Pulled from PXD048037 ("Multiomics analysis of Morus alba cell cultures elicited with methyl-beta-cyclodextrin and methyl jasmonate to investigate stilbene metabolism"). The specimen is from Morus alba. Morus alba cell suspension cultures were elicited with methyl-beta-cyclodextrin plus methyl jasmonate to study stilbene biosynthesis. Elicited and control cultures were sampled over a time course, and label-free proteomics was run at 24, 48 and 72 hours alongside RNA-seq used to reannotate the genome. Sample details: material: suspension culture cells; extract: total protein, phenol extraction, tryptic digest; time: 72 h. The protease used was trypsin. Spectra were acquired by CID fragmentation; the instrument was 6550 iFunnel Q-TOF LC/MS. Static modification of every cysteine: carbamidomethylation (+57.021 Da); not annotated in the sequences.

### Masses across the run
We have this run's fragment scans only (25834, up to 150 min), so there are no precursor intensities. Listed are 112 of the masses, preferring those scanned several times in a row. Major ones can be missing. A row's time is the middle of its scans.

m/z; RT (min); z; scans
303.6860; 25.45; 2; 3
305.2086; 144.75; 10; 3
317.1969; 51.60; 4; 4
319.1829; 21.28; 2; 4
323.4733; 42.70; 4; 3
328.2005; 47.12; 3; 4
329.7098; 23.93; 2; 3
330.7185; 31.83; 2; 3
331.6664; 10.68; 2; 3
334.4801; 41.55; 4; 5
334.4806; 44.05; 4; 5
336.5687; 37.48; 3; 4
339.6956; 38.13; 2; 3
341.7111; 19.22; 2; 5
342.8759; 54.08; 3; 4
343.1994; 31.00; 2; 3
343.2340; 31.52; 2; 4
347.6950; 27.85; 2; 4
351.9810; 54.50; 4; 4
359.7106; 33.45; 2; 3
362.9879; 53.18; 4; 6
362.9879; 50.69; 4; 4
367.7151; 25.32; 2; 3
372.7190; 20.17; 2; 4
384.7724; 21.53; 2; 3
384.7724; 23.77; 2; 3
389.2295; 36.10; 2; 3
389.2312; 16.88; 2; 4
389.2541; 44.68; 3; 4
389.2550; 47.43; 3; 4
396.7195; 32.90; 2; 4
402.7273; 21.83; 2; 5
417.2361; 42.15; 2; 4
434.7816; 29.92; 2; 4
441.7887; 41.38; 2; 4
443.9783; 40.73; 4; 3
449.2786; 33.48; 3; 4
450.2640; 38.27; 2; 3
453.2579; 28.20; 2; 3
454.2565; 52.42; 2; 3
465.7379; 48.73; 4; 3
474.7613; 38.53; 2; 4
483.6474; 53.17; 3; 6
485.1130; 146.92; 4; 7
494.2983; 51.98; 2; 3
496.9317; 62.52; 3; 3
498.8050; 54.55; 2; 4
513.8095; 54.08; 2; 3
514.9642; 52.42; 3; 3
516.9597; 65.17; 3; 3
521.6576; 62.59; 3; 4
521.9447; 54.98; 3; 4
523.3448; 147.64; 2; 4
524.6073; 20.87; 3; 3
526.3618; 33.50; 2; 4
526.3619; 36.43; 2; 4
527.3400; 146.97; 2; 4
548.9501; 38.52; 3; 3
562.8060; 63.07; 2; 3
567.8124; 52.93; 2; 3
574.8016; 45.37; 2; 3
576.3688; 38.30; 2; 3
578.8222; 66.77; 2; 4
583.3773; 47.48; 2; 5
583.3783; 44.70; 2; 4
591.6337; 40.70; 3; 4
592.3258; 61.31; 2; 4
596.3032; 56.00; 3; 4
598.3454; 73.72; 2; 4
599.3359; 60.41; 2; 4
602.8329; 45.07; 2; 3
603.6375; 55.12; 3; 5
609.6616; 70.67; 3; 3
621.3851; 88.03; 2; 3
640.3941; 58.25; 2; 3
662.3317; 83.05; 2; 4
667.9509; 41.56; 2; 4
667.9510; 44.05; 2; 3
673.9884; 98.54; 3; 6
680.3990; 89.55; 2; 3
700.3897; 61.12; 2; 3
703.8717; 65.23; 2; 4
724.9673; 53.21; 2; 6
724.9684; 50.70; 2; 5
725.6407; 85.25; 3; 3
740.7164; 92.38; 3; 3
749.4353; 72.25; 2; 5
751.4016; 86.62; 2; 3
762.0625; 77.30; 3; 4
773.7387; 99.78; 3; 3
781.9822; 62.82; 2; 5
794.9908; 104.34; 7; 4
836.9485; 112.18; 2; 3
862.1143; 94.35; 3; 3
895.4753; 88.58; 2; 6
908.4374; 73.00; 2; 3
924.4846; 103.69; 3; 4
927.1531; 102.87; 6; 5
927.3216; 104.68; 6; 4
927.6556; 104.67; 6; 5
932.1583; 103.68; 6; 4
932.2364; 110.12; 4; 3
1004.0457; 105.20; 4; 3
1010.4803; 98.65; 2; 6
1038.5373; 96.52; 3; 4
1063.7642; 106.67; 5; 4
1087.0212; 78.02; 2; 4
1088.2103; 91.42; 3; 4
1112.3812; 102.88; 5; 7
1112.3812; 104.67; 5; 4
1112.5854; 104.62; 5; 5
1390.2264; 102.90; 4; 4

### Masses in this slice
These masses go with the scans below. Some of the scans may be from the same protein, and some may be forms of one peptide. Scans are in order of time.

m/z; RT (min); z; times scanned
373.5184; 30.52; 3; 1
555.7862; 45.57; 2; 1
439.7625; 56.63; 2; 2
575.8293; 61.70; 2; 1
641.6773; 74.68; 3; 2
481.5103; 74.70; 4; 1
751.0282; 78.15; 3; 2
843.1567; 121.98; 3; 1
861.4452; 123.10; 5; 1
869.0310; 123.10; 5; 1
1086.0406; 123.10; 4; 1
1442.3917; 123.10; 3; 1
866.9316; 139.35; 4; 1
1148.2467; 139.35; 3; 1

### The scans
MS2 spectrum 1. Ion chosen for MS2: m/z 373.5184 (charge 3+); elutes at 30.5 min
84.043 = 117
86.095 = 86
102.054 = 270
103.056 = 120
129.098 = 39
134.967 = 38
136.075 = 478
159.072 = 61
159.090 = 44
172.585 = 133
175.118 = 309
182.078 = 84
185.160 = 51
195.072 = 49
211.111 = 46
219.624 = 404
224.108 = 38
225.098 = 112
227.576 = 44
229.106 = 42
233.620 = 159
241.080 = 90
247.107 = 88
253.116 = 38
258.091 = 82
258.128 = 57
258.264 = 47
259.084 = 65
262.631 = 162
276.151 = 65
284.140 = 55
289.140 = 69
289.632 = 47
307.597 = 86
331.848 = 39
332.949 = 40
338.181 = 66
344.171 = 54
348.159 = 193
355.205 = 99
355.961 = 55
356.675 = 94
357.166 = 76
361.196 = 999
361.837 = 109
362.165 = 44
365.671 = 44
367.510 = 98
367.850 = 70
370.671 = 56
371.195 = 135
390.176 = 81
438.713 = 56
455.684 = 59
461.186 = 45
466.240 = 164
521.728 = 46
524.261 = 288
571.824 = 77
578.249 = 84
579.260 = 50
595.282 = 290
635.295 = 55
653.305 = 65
Explained peaks: 175.118 is y1, 361.196 is y2, 524.261 is y3, 262.631 is y3^2+, 653.305 is y4, 225.098 is b2, 338.181 is b3, 466.240 is b4, 233.620 is b4^2+, 595.282 is b5, 344.171 is y2-17, 635.295 is y4-18, 438.713 is y6-18^2+, 578.249 is b5-17, 289.140 is b5-18^2+, 289.632 is b5-17^2+, 370.671 is b6-18^2+, 367.510 is p-18^3+, 84.043 is imm(E-18), 86.095 is imm(L/I), 102.054 is imm(E), 136.075 is imm(Y), 159.090 is imm(W)
Proposed peptide: SHIQEYWR [very strong]

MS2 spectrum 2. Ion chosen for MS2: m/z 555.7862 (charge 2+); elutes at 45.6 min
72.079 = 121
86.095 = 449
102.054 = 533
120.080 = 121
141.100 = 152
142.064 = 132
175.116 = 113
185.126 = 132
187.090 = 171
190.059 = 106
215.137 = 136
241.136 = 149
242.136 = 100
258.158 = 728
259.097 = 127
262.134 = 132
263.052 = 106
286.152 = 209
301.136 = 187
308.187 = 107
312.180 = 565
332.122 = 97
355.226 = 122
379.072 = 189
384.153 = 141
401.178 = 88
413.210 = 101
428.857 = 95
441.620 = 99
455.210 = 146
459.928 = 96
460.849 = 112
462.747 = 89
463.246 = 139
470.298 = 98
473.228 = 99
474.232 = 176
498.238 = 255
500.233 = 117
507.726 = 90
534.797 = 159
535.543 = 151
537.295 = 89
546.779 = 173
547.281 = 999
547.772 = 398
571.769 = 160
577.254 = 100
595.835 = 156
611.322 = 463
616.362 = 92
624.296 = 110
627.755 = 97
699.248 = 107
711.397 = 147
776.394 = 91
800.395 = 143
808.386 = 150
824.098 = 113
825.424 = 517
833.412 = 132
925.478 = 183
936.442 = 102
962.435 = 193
Explained peaks: 175.116 is y1, 312.180 is y2, 498.238 is y4, 611.322 is y5, 825.424 is y7, 413.210 is y7^2+, 462.747 is y8^2+, 286.152 is b2, 401.178 is b3, 936.442 is b8, 808.386 is y7-17, 258.158 is a2, 546.779 is p-18^2+, 547.281 is p-17^2+, 185.126 is int(LA), 72.079 is imm(V), 86.095 is imm(L/I)
Proposed peptide: WVDVLADHR [very strong]

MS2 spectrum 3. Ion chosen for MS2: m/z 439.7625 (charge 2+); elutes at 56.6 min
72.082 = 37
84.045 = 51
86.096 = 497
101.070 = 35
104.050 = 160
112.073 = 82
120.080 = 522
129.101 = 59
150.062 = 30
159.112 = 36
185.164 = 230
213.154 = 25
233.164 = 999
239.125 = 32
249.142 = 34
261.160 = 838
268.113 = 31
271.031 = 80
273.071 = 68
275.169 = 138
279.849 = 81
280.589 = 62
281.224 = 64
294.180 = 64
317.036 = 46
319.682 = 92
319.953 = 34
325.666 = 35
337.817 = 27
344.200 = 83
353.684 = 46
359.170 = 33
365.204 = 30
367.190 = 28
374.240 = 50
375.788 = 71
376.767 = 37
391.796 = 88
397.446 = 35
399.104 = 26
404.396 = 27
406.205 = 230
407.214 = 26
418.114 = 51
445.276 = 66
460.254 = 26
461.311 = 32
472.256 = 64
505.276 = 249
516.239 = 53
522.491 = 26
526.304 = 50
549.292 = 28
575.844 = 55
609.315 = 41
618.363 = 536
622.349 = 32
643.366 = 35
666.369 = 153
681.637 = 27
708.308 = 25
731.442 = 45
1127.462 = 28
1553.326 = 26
Explained peaks: 275.169 is y2, 406.205 is y3, 505.276 is y4, 618.363 is y5, 731.442 is y6, 261.160 is b2, 374.240 is b3, 129.101 is y1-18, 233.164 is a2, 344.200 is int(LVM), 359.170 is int(VMQ), 472.256 is int(LVMQ), 84.045 is imm(Q-17), 86.096 is imm(L/I), 101.070 is imm(Q), 104.050 is imm(M), 120.080 is imm(F)
Proposed peptide: FLLVMQK [very strong]

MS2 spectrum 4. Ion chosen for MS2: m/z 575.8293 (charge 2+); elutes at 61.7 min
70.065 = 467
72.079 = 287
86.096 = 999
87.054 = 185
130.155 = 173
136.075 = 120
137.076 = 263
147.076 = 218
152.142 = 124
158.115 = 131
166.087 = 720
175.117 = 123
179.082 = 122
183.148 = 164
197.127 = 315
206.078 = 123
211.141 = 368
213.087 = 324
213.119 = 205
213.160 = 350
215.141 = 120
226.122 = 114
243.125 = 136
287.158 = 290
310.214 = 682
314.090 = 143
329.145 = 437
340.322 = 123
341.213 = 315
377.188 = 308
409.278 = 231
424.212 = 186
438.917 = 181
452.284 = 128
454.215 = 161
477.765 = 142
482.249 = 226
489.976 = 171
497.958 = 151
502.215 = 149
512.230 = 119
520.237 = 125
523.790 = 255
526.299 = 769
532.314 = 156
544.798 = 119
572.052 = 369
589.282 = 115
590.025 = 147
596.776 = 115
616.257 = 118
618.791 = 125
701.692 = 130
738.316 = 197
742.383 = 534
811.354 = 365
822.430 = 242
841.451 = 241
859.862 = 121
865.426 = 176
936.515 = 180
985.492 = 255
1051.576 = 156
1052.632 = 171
Explained peaks: 175.117 is y1, 742.383 is y6, 841.451 is y7, 477.765 is y8^2+, 1051.576 is y9, 526.299 is y9^2+, 197.127 is b2, 310.214 is b3, 409.278 is b4, 452.284 is int(PLVAA), 70.065 is imm(P), 72.079 is imm(V), 86.096 is imm(L/I), 136.075 is imm(Y)
Proposed peptide: VPLVAAYVYR [strong]

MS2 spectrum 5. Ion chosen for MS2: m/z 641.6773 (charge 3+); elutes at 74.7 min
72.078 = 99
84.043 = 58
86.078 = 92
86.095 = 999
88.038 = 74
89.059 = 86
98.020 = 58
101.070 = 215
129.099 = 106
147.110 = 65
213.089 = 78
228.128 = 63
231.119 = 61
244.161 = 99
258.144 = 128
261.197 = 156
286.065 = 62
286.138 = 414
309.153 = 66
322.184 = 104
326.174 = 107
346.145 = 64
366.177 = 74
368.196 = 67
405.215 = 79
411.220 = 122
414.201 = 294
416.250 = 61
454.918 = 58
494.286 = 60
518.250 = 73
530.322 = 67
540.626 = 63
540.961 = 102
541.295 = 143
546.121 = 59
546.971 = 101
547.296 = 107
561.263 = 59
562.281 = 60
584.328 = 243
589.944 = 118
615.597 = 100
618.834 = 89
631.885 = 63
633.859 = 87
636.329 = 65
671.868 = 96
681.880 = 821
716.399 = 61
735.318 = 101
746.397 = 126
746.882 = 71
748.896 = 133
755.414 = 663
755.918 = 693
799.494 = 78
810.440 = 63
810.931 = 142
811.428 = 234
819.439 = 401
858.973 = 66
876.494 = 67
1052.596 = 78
Explained peaks: 147.110 is y1, 244.161 is y2, 681.880 is y12^2+, 755.414 is y13^2+, 819.439 is y14^2+, 286.138 is b3, 414.201 is b4, 561.263 is b5, 746.397 is y13-18^2+, 810.440 is y14-18^2+, 810.931 is y14-17^2+, 88.038 is a1, 258.144 is a3, 309.153 is int(PNP), 322.184 is int(IHA), 72.078 is imm(V), 84.043 is imm(Q-17), 86.095 is imm(L/I), 101.070 is imm(Q), 755.918 is y13^2+ isotope, 811.428 is y14-17^2+ isotope
Proposed peptide: DGIQFPDVIHAFKPNPK [strong]

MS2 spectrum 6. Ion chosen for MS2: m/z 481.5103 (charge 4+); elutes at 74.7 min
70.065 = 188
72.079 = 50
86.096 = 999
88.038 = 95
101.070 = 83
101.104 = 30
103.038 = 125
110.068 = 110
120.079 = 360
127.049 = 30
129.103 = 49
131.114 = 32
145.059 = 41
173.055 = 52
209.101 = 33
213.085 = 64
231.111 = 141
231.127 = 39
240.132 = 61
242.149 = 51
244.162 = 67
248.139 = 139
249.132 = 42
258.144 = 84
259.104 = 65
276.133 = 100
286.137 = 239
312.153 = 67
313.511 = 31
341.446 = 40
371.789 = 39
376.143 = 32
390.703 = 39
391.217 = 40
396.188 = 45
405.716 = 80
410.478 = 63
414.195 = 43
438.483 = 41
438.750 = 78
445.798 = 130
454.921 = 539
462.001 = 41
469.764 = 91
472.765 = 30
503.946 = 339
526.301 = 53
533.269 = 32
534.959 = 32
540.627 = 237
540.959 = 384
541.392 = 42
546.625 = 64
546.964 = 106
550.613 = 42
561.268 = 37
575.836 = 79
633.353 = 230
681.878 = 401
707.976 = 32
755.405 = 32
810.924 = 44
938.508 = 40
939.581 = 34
The same neutral mass as scan 5, in a different charge state and at about the same time. Recurring here: scan 5's b3, b4, b5, y2, y12^2+ and y13^2+.
Explained peaks: 244.162 is y2, 938.508 is y8, 469.764 is y8^2+, 313.511 is y8^3+, 526.301 is y9^2+, 575.836 is y10^2+, 633.353 is y11^2+, 681.878 is y12^2+, 454.921 is y12^3+, 755.405 is y13^2+, 503.946 is y13^3+, 546.625 is y14^3+, 173.055 is b2, 286.137 is b3, 414.195 is b4, 561.268 is b5, 129.103 is y1-18, 810.924 is y14-17^2+, 396.188 is b4-18, 88.038 is a1, 145.059 is a2, 258.144 is a3, 533.269 is a5, 209.101 is int(HA), 213.085 is int(PD), 242.149 is int(IQ), 248.139 is int(QF-28), 276.133 is int(QF), 312.153 is int(PDV), 70.065 is imm(P), 72.079 is imm(V), 86.096 is imm(L/I), 101.070 is imm(Q), 110.068 is imm(H), 120.079 is imm(F), 546.964 is y14^3+ isotope
Proposed peptide: DGIQFPDVIHAFKPNPK [very strong]

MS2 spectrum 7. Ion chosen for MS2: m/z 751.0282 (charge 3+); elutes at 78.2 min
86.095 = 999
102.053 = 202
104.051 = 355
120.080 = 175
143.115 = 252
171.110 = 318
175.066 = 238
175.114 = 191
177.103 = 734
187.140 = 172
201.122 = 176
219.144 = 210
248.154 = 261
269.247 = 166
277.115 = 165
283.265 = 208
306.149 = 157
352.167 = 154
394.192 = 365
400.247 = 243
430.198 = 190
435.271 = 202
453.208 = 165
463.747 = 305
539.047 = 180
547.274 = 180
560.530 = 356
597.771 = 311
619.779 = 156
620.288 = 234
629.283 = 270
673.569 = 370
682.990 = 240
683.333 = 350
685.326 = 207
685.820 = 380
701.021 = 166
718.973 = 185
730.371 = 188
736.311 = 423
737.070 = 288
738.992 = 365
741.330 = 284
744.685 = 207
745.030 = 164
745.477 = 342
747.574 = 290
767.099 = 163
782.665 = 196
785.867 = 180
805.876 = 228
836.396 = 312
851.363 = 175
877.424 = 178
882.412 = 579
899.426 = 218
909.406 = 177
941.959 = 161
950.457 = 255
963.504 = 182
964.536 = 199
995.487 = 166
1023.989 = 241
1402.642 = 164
Explained peaks: 435.271 is y3, 882.412 is y7, 995.487 is y8, 785.867 is y13^2+, 836.396 is y14^2+, 950.457 is y16^2+, 1023.989 is y17^2+, 682.990 is y17^3+, 352.167 is b3, 685.326 is b12^2+, 877.424 is y15-17^2+, 941.959 is y16-17^2+, 619.779 is b11-18^2+, 177.103 is a2, 745.030 is p-18^3+, 453.208 is int(VTHD), 86.095 is imm(L/I), 102.053 is imm(E), 120.080 is imm(F)
Proposed peptide: GFFEVTHDVSHLTCADFLR [strong]

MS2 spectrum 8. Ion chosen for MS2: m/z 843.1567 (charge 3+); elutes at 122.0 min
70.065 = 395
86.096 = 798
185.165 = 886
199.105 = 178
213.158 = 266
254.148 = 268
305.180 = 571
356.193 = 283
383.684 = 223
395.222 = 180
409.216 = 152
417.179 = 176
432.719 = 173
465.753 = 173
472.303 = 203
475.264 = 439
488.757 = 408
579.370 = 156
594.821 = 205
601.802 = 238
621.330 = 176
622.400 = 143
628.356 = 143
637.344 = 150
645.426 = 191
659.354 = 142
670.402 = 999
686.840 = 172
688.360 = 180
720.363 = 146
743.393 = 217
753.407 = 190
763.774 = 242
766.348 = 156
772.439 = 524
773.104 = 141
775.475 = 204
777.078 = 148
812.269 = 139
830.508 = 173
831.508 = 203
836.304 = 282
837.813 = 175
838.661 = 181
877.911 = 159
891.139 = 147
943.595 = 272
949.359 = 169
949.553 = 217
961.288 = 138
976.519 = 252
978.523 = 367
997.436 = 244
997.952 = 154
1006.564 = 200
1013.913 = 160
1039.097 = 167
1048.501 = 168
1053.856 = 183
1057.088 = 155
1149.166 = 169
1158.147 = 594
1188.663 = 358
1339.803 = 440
Explained peaks: 305.180 is y3, 830.508 is y7, 943.595 is y8, 472.303 is y8^2+, 1339.803 is y12, 670.402 is y12^2+, 775.475 is y14^2+, 1158.147 is y22^2+, 772.439 is y22^3+, 213.158 is b2, 978.523 is b10, 1188.663 is b12, 1149.166 is y22-18^2+, 185.165 is a2, 70.065 is imm(P), 86.096 is imm(L/I)
Proposed peptide: VLPAAKPDGEPLPEGLLWLLLTGK [strong]

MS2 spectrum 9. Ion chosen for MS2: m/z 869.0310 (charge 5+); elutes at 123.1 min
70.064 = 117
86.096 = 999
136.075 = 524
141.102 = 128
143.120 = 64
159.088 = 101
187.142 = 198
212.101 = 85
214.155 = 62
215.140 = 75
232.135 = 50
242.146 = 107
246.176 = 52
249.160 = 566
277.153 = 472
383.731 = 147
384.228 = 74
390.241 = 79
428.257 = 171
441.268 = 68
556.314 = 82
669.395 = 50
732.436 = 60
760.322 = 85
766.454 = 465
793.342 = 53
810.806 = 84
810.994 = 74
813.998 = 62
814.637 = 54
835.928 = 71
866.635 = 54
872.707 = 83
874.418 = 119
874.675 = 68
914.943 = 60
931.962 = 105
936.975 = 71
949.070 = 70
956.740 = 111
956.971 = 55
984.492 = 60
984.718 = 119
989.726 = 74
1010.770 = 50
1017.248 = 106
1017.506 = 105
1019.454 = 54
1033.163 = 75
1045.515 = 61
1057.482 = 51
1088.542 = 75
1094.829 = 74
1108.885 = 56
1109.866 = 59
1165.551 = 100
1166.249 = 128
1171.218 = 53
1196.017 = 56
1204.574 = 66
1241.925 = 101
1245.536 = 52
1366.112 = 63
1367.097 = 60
Explained peaks: 232.135 is y2, 428.257 is y4, 556.314 is y5, 669.395 is y6, 766.454 is y7, 383.731 is y7^2+, 835.928 is y14^2+, 936.975 is y16^2+, 1165.551 is y30^3+, 277.153 is b2, 390.241 is b3, 732.436 is b6, 874.418 is b15-17^2+, 249.160 is a2, 187.142 is int(TL-28), 215.140 is int(TL), 70.064 is imm(P), 86.096 is imm(L/I), 136.075 is imm(Y), 159.088 is imm(W)
Proposed peptide: LYIQTLDPADEDKFDFDILDTTTIWPEDLIPLQPVGR plus a calcium ion in place of two protons (+37.947 Da), site not determined [weak]

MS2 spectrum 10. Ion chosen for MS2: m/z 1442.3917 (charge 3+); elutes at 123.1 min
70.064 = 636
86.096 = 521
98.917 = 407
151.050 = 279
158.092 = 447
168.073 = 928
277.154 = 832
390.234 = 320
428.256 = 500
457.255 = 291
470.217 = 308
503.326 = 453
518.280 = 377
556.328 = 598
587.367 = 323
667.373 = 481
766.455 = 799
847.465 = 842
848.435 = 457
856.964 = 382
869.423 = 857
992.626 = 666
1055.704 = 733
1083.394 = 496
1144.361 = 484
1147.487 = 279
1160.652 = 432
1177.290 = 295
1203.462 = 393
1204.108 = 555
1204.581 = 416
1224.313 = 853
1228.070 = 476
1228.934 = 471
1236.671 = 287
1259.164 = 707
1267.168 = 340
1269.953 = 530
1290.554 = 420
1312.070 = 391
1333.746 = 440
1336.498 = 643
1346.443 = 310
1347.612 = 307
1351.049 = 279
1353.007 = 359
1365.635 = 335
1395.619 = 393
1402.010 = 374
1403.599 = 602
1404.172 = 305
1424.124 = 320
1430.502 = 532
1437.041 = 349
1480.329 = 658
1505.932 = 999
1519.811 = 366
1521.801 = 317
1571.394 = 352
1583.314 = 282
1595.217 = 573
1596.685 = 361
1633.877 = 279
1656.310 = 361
Explained peaks: 428.256 is y4, 556.328 is y5, 766.455 is y7, 992.626 is y9, 1236.671 is y11, 1333.746 is y12, 667.373 is y12^2+, 1519.811 is y13, 277.154 is b2, 390.234 is b3, 869.423 is b7, 158.092 is y1-17, 70.064 is imm(P), 86.096 is imm(L/I)
Proposed peptide: LYIQTLDPADEDKFDFDILDTTTIWPEDLIPLQPVGR plus a sodium ion in place of a proton (+21.982 Da), site not determined [weak]

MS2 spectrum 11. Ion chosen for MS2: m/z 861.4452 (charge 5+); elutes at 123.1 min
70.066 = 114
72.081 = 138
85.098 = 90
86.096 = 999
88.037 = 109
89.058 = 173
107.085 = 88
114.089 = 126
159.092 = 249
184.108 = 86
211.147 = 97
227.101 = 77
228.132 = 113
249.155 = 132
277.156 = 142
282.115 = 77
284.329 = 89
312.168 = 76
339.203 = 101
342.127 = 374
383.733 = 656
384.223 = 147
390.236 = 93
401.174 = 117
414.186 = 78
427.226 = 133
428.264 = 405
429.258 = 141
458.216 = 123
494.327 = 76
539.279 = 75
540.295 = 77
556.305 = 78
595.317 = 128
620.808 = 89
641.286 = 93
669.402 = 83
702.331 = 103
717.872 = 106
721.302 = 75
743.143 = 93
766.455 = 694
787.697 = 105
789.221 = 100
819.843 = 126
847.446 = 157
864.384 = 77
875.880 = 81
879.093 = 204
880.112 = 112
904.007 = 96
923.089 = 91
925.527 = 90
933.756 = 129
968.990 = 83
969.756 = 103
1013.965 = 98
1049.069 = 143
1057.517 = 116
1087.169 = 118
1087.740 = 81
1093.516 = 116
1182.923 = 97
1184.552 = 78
Explained peaks: 428.264 is y4, 669.402 is y6, 766.455 is y7, 383.733 is y7^2+, 277.156 is b2, 390.236 is b3, 847.446 is b7, 1013.965 is b17^2+, 1184.552 is b20^2+, 249.155 is a2, 227.101 is int(PE), 339.203 is int(PLQ), 342.127 is int(PED), 70.066 is imm(P), 72.081 is imm(V), 86.096 is imm(L/I), 159.092 is imm(W)
Proposed peptide: LYIQTLDPADEDKFDFDILDTTTIWPEDLIPLQPVGR [weak]

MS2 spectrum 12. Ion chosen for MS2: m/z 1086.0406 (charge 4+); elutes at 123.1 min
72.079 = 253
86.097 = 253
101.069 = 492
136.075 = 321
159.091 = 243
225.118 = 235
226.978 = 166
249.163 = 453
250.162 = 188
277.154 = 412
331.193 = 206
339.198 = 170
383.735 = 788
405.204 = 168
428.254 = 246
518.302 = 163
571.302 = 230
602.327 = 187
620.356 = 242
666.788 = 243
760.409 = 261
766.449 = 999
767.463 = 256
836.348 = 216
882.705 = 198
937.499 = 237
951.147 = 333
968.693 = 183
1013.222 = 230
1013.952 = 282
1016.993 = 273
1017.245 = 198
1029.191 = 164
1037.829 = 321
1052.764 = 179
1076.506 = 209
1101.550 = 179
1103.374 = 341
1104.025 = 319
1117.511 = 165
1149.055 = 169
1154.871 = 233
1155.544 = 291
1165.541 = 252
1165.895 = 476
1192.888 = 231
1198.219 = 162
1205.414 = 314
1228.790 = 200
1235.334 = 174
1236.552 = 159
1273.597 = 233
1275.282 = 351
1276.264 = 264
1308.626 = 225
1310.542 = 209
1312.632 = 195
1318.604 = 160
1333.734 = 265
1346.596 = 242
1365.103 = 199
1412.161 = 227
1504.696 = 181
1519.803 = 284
Explained peaks: 428.254 is y4, 766.449 is y7, 383.735 is y7^2+, 1333.734 is y12, 1519.803 is y13, 760.409 is y13^2+, 1101.550 is y19^2+, 1165.541 is y30^3+, 1275.282 is y33^3+, 1016.993 is y35^4+, 277.154 is b2, 518.302 is b4, 1013.952 is b17^2+, 1504.696 is b25^2+, 602.327 is b5-17, 1346.596 is b23-17^2+, 249.163 is a2, 339.198 is int(PLQ), 72.079 is imm(V), 86.097 is imm(L/I), 101.069 is imm(Q), 136.075 is imm(Y), 159.091 is imm(W), 1017.245 is y35^4+ isotope
Proposed peptide: LYIQTLDPADEDKFDFDILDTTTIWPEDLIPLQPVGR plus a potassium ion in place of a proton (+37.956 Da), site not determined [weak]

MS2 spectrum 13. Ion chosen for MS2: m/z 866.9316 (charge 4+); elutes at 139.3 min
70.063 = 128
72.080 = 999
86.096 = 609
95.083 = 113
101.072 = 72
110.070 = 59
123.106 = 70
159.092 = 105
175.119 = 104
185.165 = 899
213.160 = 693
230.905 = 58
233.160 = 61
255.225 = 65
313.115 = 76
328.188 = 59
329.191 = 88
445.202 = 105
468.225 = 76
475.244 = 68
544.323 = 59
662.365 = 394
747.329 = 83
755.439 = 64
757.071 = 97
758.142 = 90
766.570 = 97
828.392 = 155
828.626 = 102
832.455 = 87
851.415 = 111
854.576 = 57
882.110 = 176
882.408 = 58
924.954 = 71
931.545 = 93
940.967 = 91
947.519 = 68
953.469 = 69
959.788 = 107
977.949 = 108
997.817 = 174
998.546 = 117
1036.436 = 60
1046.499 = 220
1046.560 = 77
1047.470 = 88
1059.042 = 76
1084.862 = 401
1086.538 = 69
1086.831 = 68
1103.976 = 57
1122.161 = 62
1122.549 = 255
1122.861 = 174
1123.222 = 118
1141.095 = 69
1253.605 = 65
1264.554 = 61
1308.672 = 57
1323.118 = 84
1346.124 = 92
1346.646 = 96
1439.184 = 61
Explained peaks: 175.119 is y1, 662.365 is y5, 832.455 is y7, 931.545 is y8, 1046.560 is y9, 1308.672 is y11, 1253.605 is y21^2+, 1439.184 is y24^2+, 959.788 is y24^3+, 1046.499 is y26^3+, 1084.862 is y27^3+, 1122.549 is y28^3+, 213.160 is b2, 328.188 is b3, 185.165 is a2, 70.063 is imm(P), 72.080 is imm(V), 86.096 is imm(L/I), 110.070 is imm(H), 159.092 is imm(W)
Proposed peptide: VLDFLSFHPESMLTFAWLFDDVGIPINYR with a sodium ion in place of a proton (+21.982 Da); the site is not settled [weak]

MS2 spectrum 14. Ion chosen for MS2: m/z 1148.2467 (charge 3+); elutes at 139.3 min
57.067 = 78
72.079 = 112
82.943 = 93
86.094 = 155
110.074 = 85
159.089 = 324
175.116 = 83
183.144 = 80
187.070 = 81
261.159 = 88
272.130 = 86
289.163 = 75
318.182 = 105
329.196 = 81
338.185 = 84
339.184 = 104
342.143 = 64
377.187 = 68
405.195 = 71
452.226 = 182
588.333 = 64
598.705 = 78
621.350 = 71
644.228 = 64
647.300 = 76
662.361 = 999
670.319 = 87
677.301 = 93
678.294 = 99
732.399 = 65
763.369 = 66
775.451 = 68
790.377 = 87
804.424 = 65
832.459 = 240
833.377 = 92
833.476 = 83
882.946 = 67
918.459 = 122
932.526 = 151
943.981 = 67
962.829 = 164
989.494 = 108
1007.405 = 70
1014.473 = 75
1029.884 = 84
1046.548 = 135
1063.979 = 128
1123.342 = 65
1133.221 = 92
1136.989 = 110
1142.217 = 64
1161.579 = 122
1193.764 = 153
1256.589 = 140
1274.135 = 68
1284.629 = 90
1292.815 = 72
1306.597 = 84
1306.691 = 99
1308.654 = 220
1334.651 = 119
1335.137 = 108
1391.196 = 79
Explained peaks: 175.116 is y1, 338.185 is y2, 452.226 is y3, 662.361 is y5, 775.451 is y6, 832.459 is y7, 1046.548 is y9, 1161.579 is y10, 1308.654 is y11, 804.424 is y13^2+, 588.333 is b5, 882.946 is b15^2+, 918.459 is b16^2+, 1256.589 is b21^2+, 1334.651 is b23^2+, 1391.196 is b24^2+, 261.159 is int(FL), 405.195 is int(FAW), 72.079 is imm(V), 86.094 is imm(L/I), 110.074 is imm(H)
Proposed peptide: VLDFLSFHPESMLTFAWLFDDVGIPINYR [strong]

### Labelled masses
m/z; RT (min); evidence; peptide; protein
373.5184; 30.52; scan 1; SHIQEYWR; Catalase (A0A6G8IRL7)
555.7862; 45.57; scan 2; WVDVLADHR; Catalase (A0A6G8IRL7)
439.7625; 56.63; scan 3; FLLVMQK; 40S ribosomal protein S15a-1 (W9R286)
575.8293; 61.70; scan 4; VPLVAAYVYR; Citrate synthase (W9QEE8)
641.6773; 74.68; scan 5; DGIQFPDVIHAFKPNPK; Catalase (A0A6G8IRL7)
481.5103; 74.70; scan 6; DGIQFPDVIHAFKPNPK; Catalase (A0A6G8IRL7)
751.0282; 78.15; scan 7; GFFEVTHDVSHLTCADFLR; Catalase (A0A6G8IRL7)
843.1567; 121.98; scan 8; VLPAAKPDGEPLPEGLLWLLLTGK; Citrate synthase (W9QEE8)
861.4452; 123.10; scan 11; LYIQTLDPADEDKFDFDILDTTTIWPEDLIPLQPVGR (uncertain); Catalase (A0A6G8IRL7), if the peptide is right
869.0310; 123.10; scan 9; LYIQTLDPADEDKFDFDILDTTTIWPEDLIPLQPVGR with a calcium ion in place of two protons (+37.947 Da) (unlocalised) (only a guess); Catalase (A0A6G8IRL7), if the peptide is right
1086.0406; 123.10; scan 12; LYIQTLDPADEDKFDFDILDTTTIWPEDLIPLQPVGR with a potassium ion in place of a proton (+37.956 Da); the site is not settled (only a guess); Catalase (A0A6G8IRL7), if the peptide is right
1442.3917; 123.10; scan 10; LYIQTLDPADEDKFDFDILDTTTIWPEDLIPLQPVGR + a sodium ion in place of a proton (+21.982 Da) (site open) (only a guess); Catalase (A0A6G8IRL7), if the peptide is right
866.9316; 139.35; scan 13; VLDFLSFHPESMLTFAWLFDDVGIPINYR, carrying a sodium ion in place of a proton (+21.982 Da) at an undetermined site (only a guess); Catalase (A0A6G8IRL7), if the peptide is right
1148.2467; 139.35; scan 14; VLDFLSFHPESMLTFAWLFDDVGIPINYR; Catalase (A0A6G8IRL7)

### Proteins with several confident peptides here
- Scans 1, 2, 5, 6, 7 and 14: 5 peptides of Catalase (A0A6G8IRL7, Morus alba). These scans cover residues 73-91, 147-200 and 450-458 of its 492 residues. Scans 9, 10, 11, 12 and 13 may belong here too.
- Scans 4 and 8: 2 peptides of Citrate synthase (L484_016835, W9QEE8, Morus notabilis). These scans cover residues 111-134 and 216-225 of its 473 residues.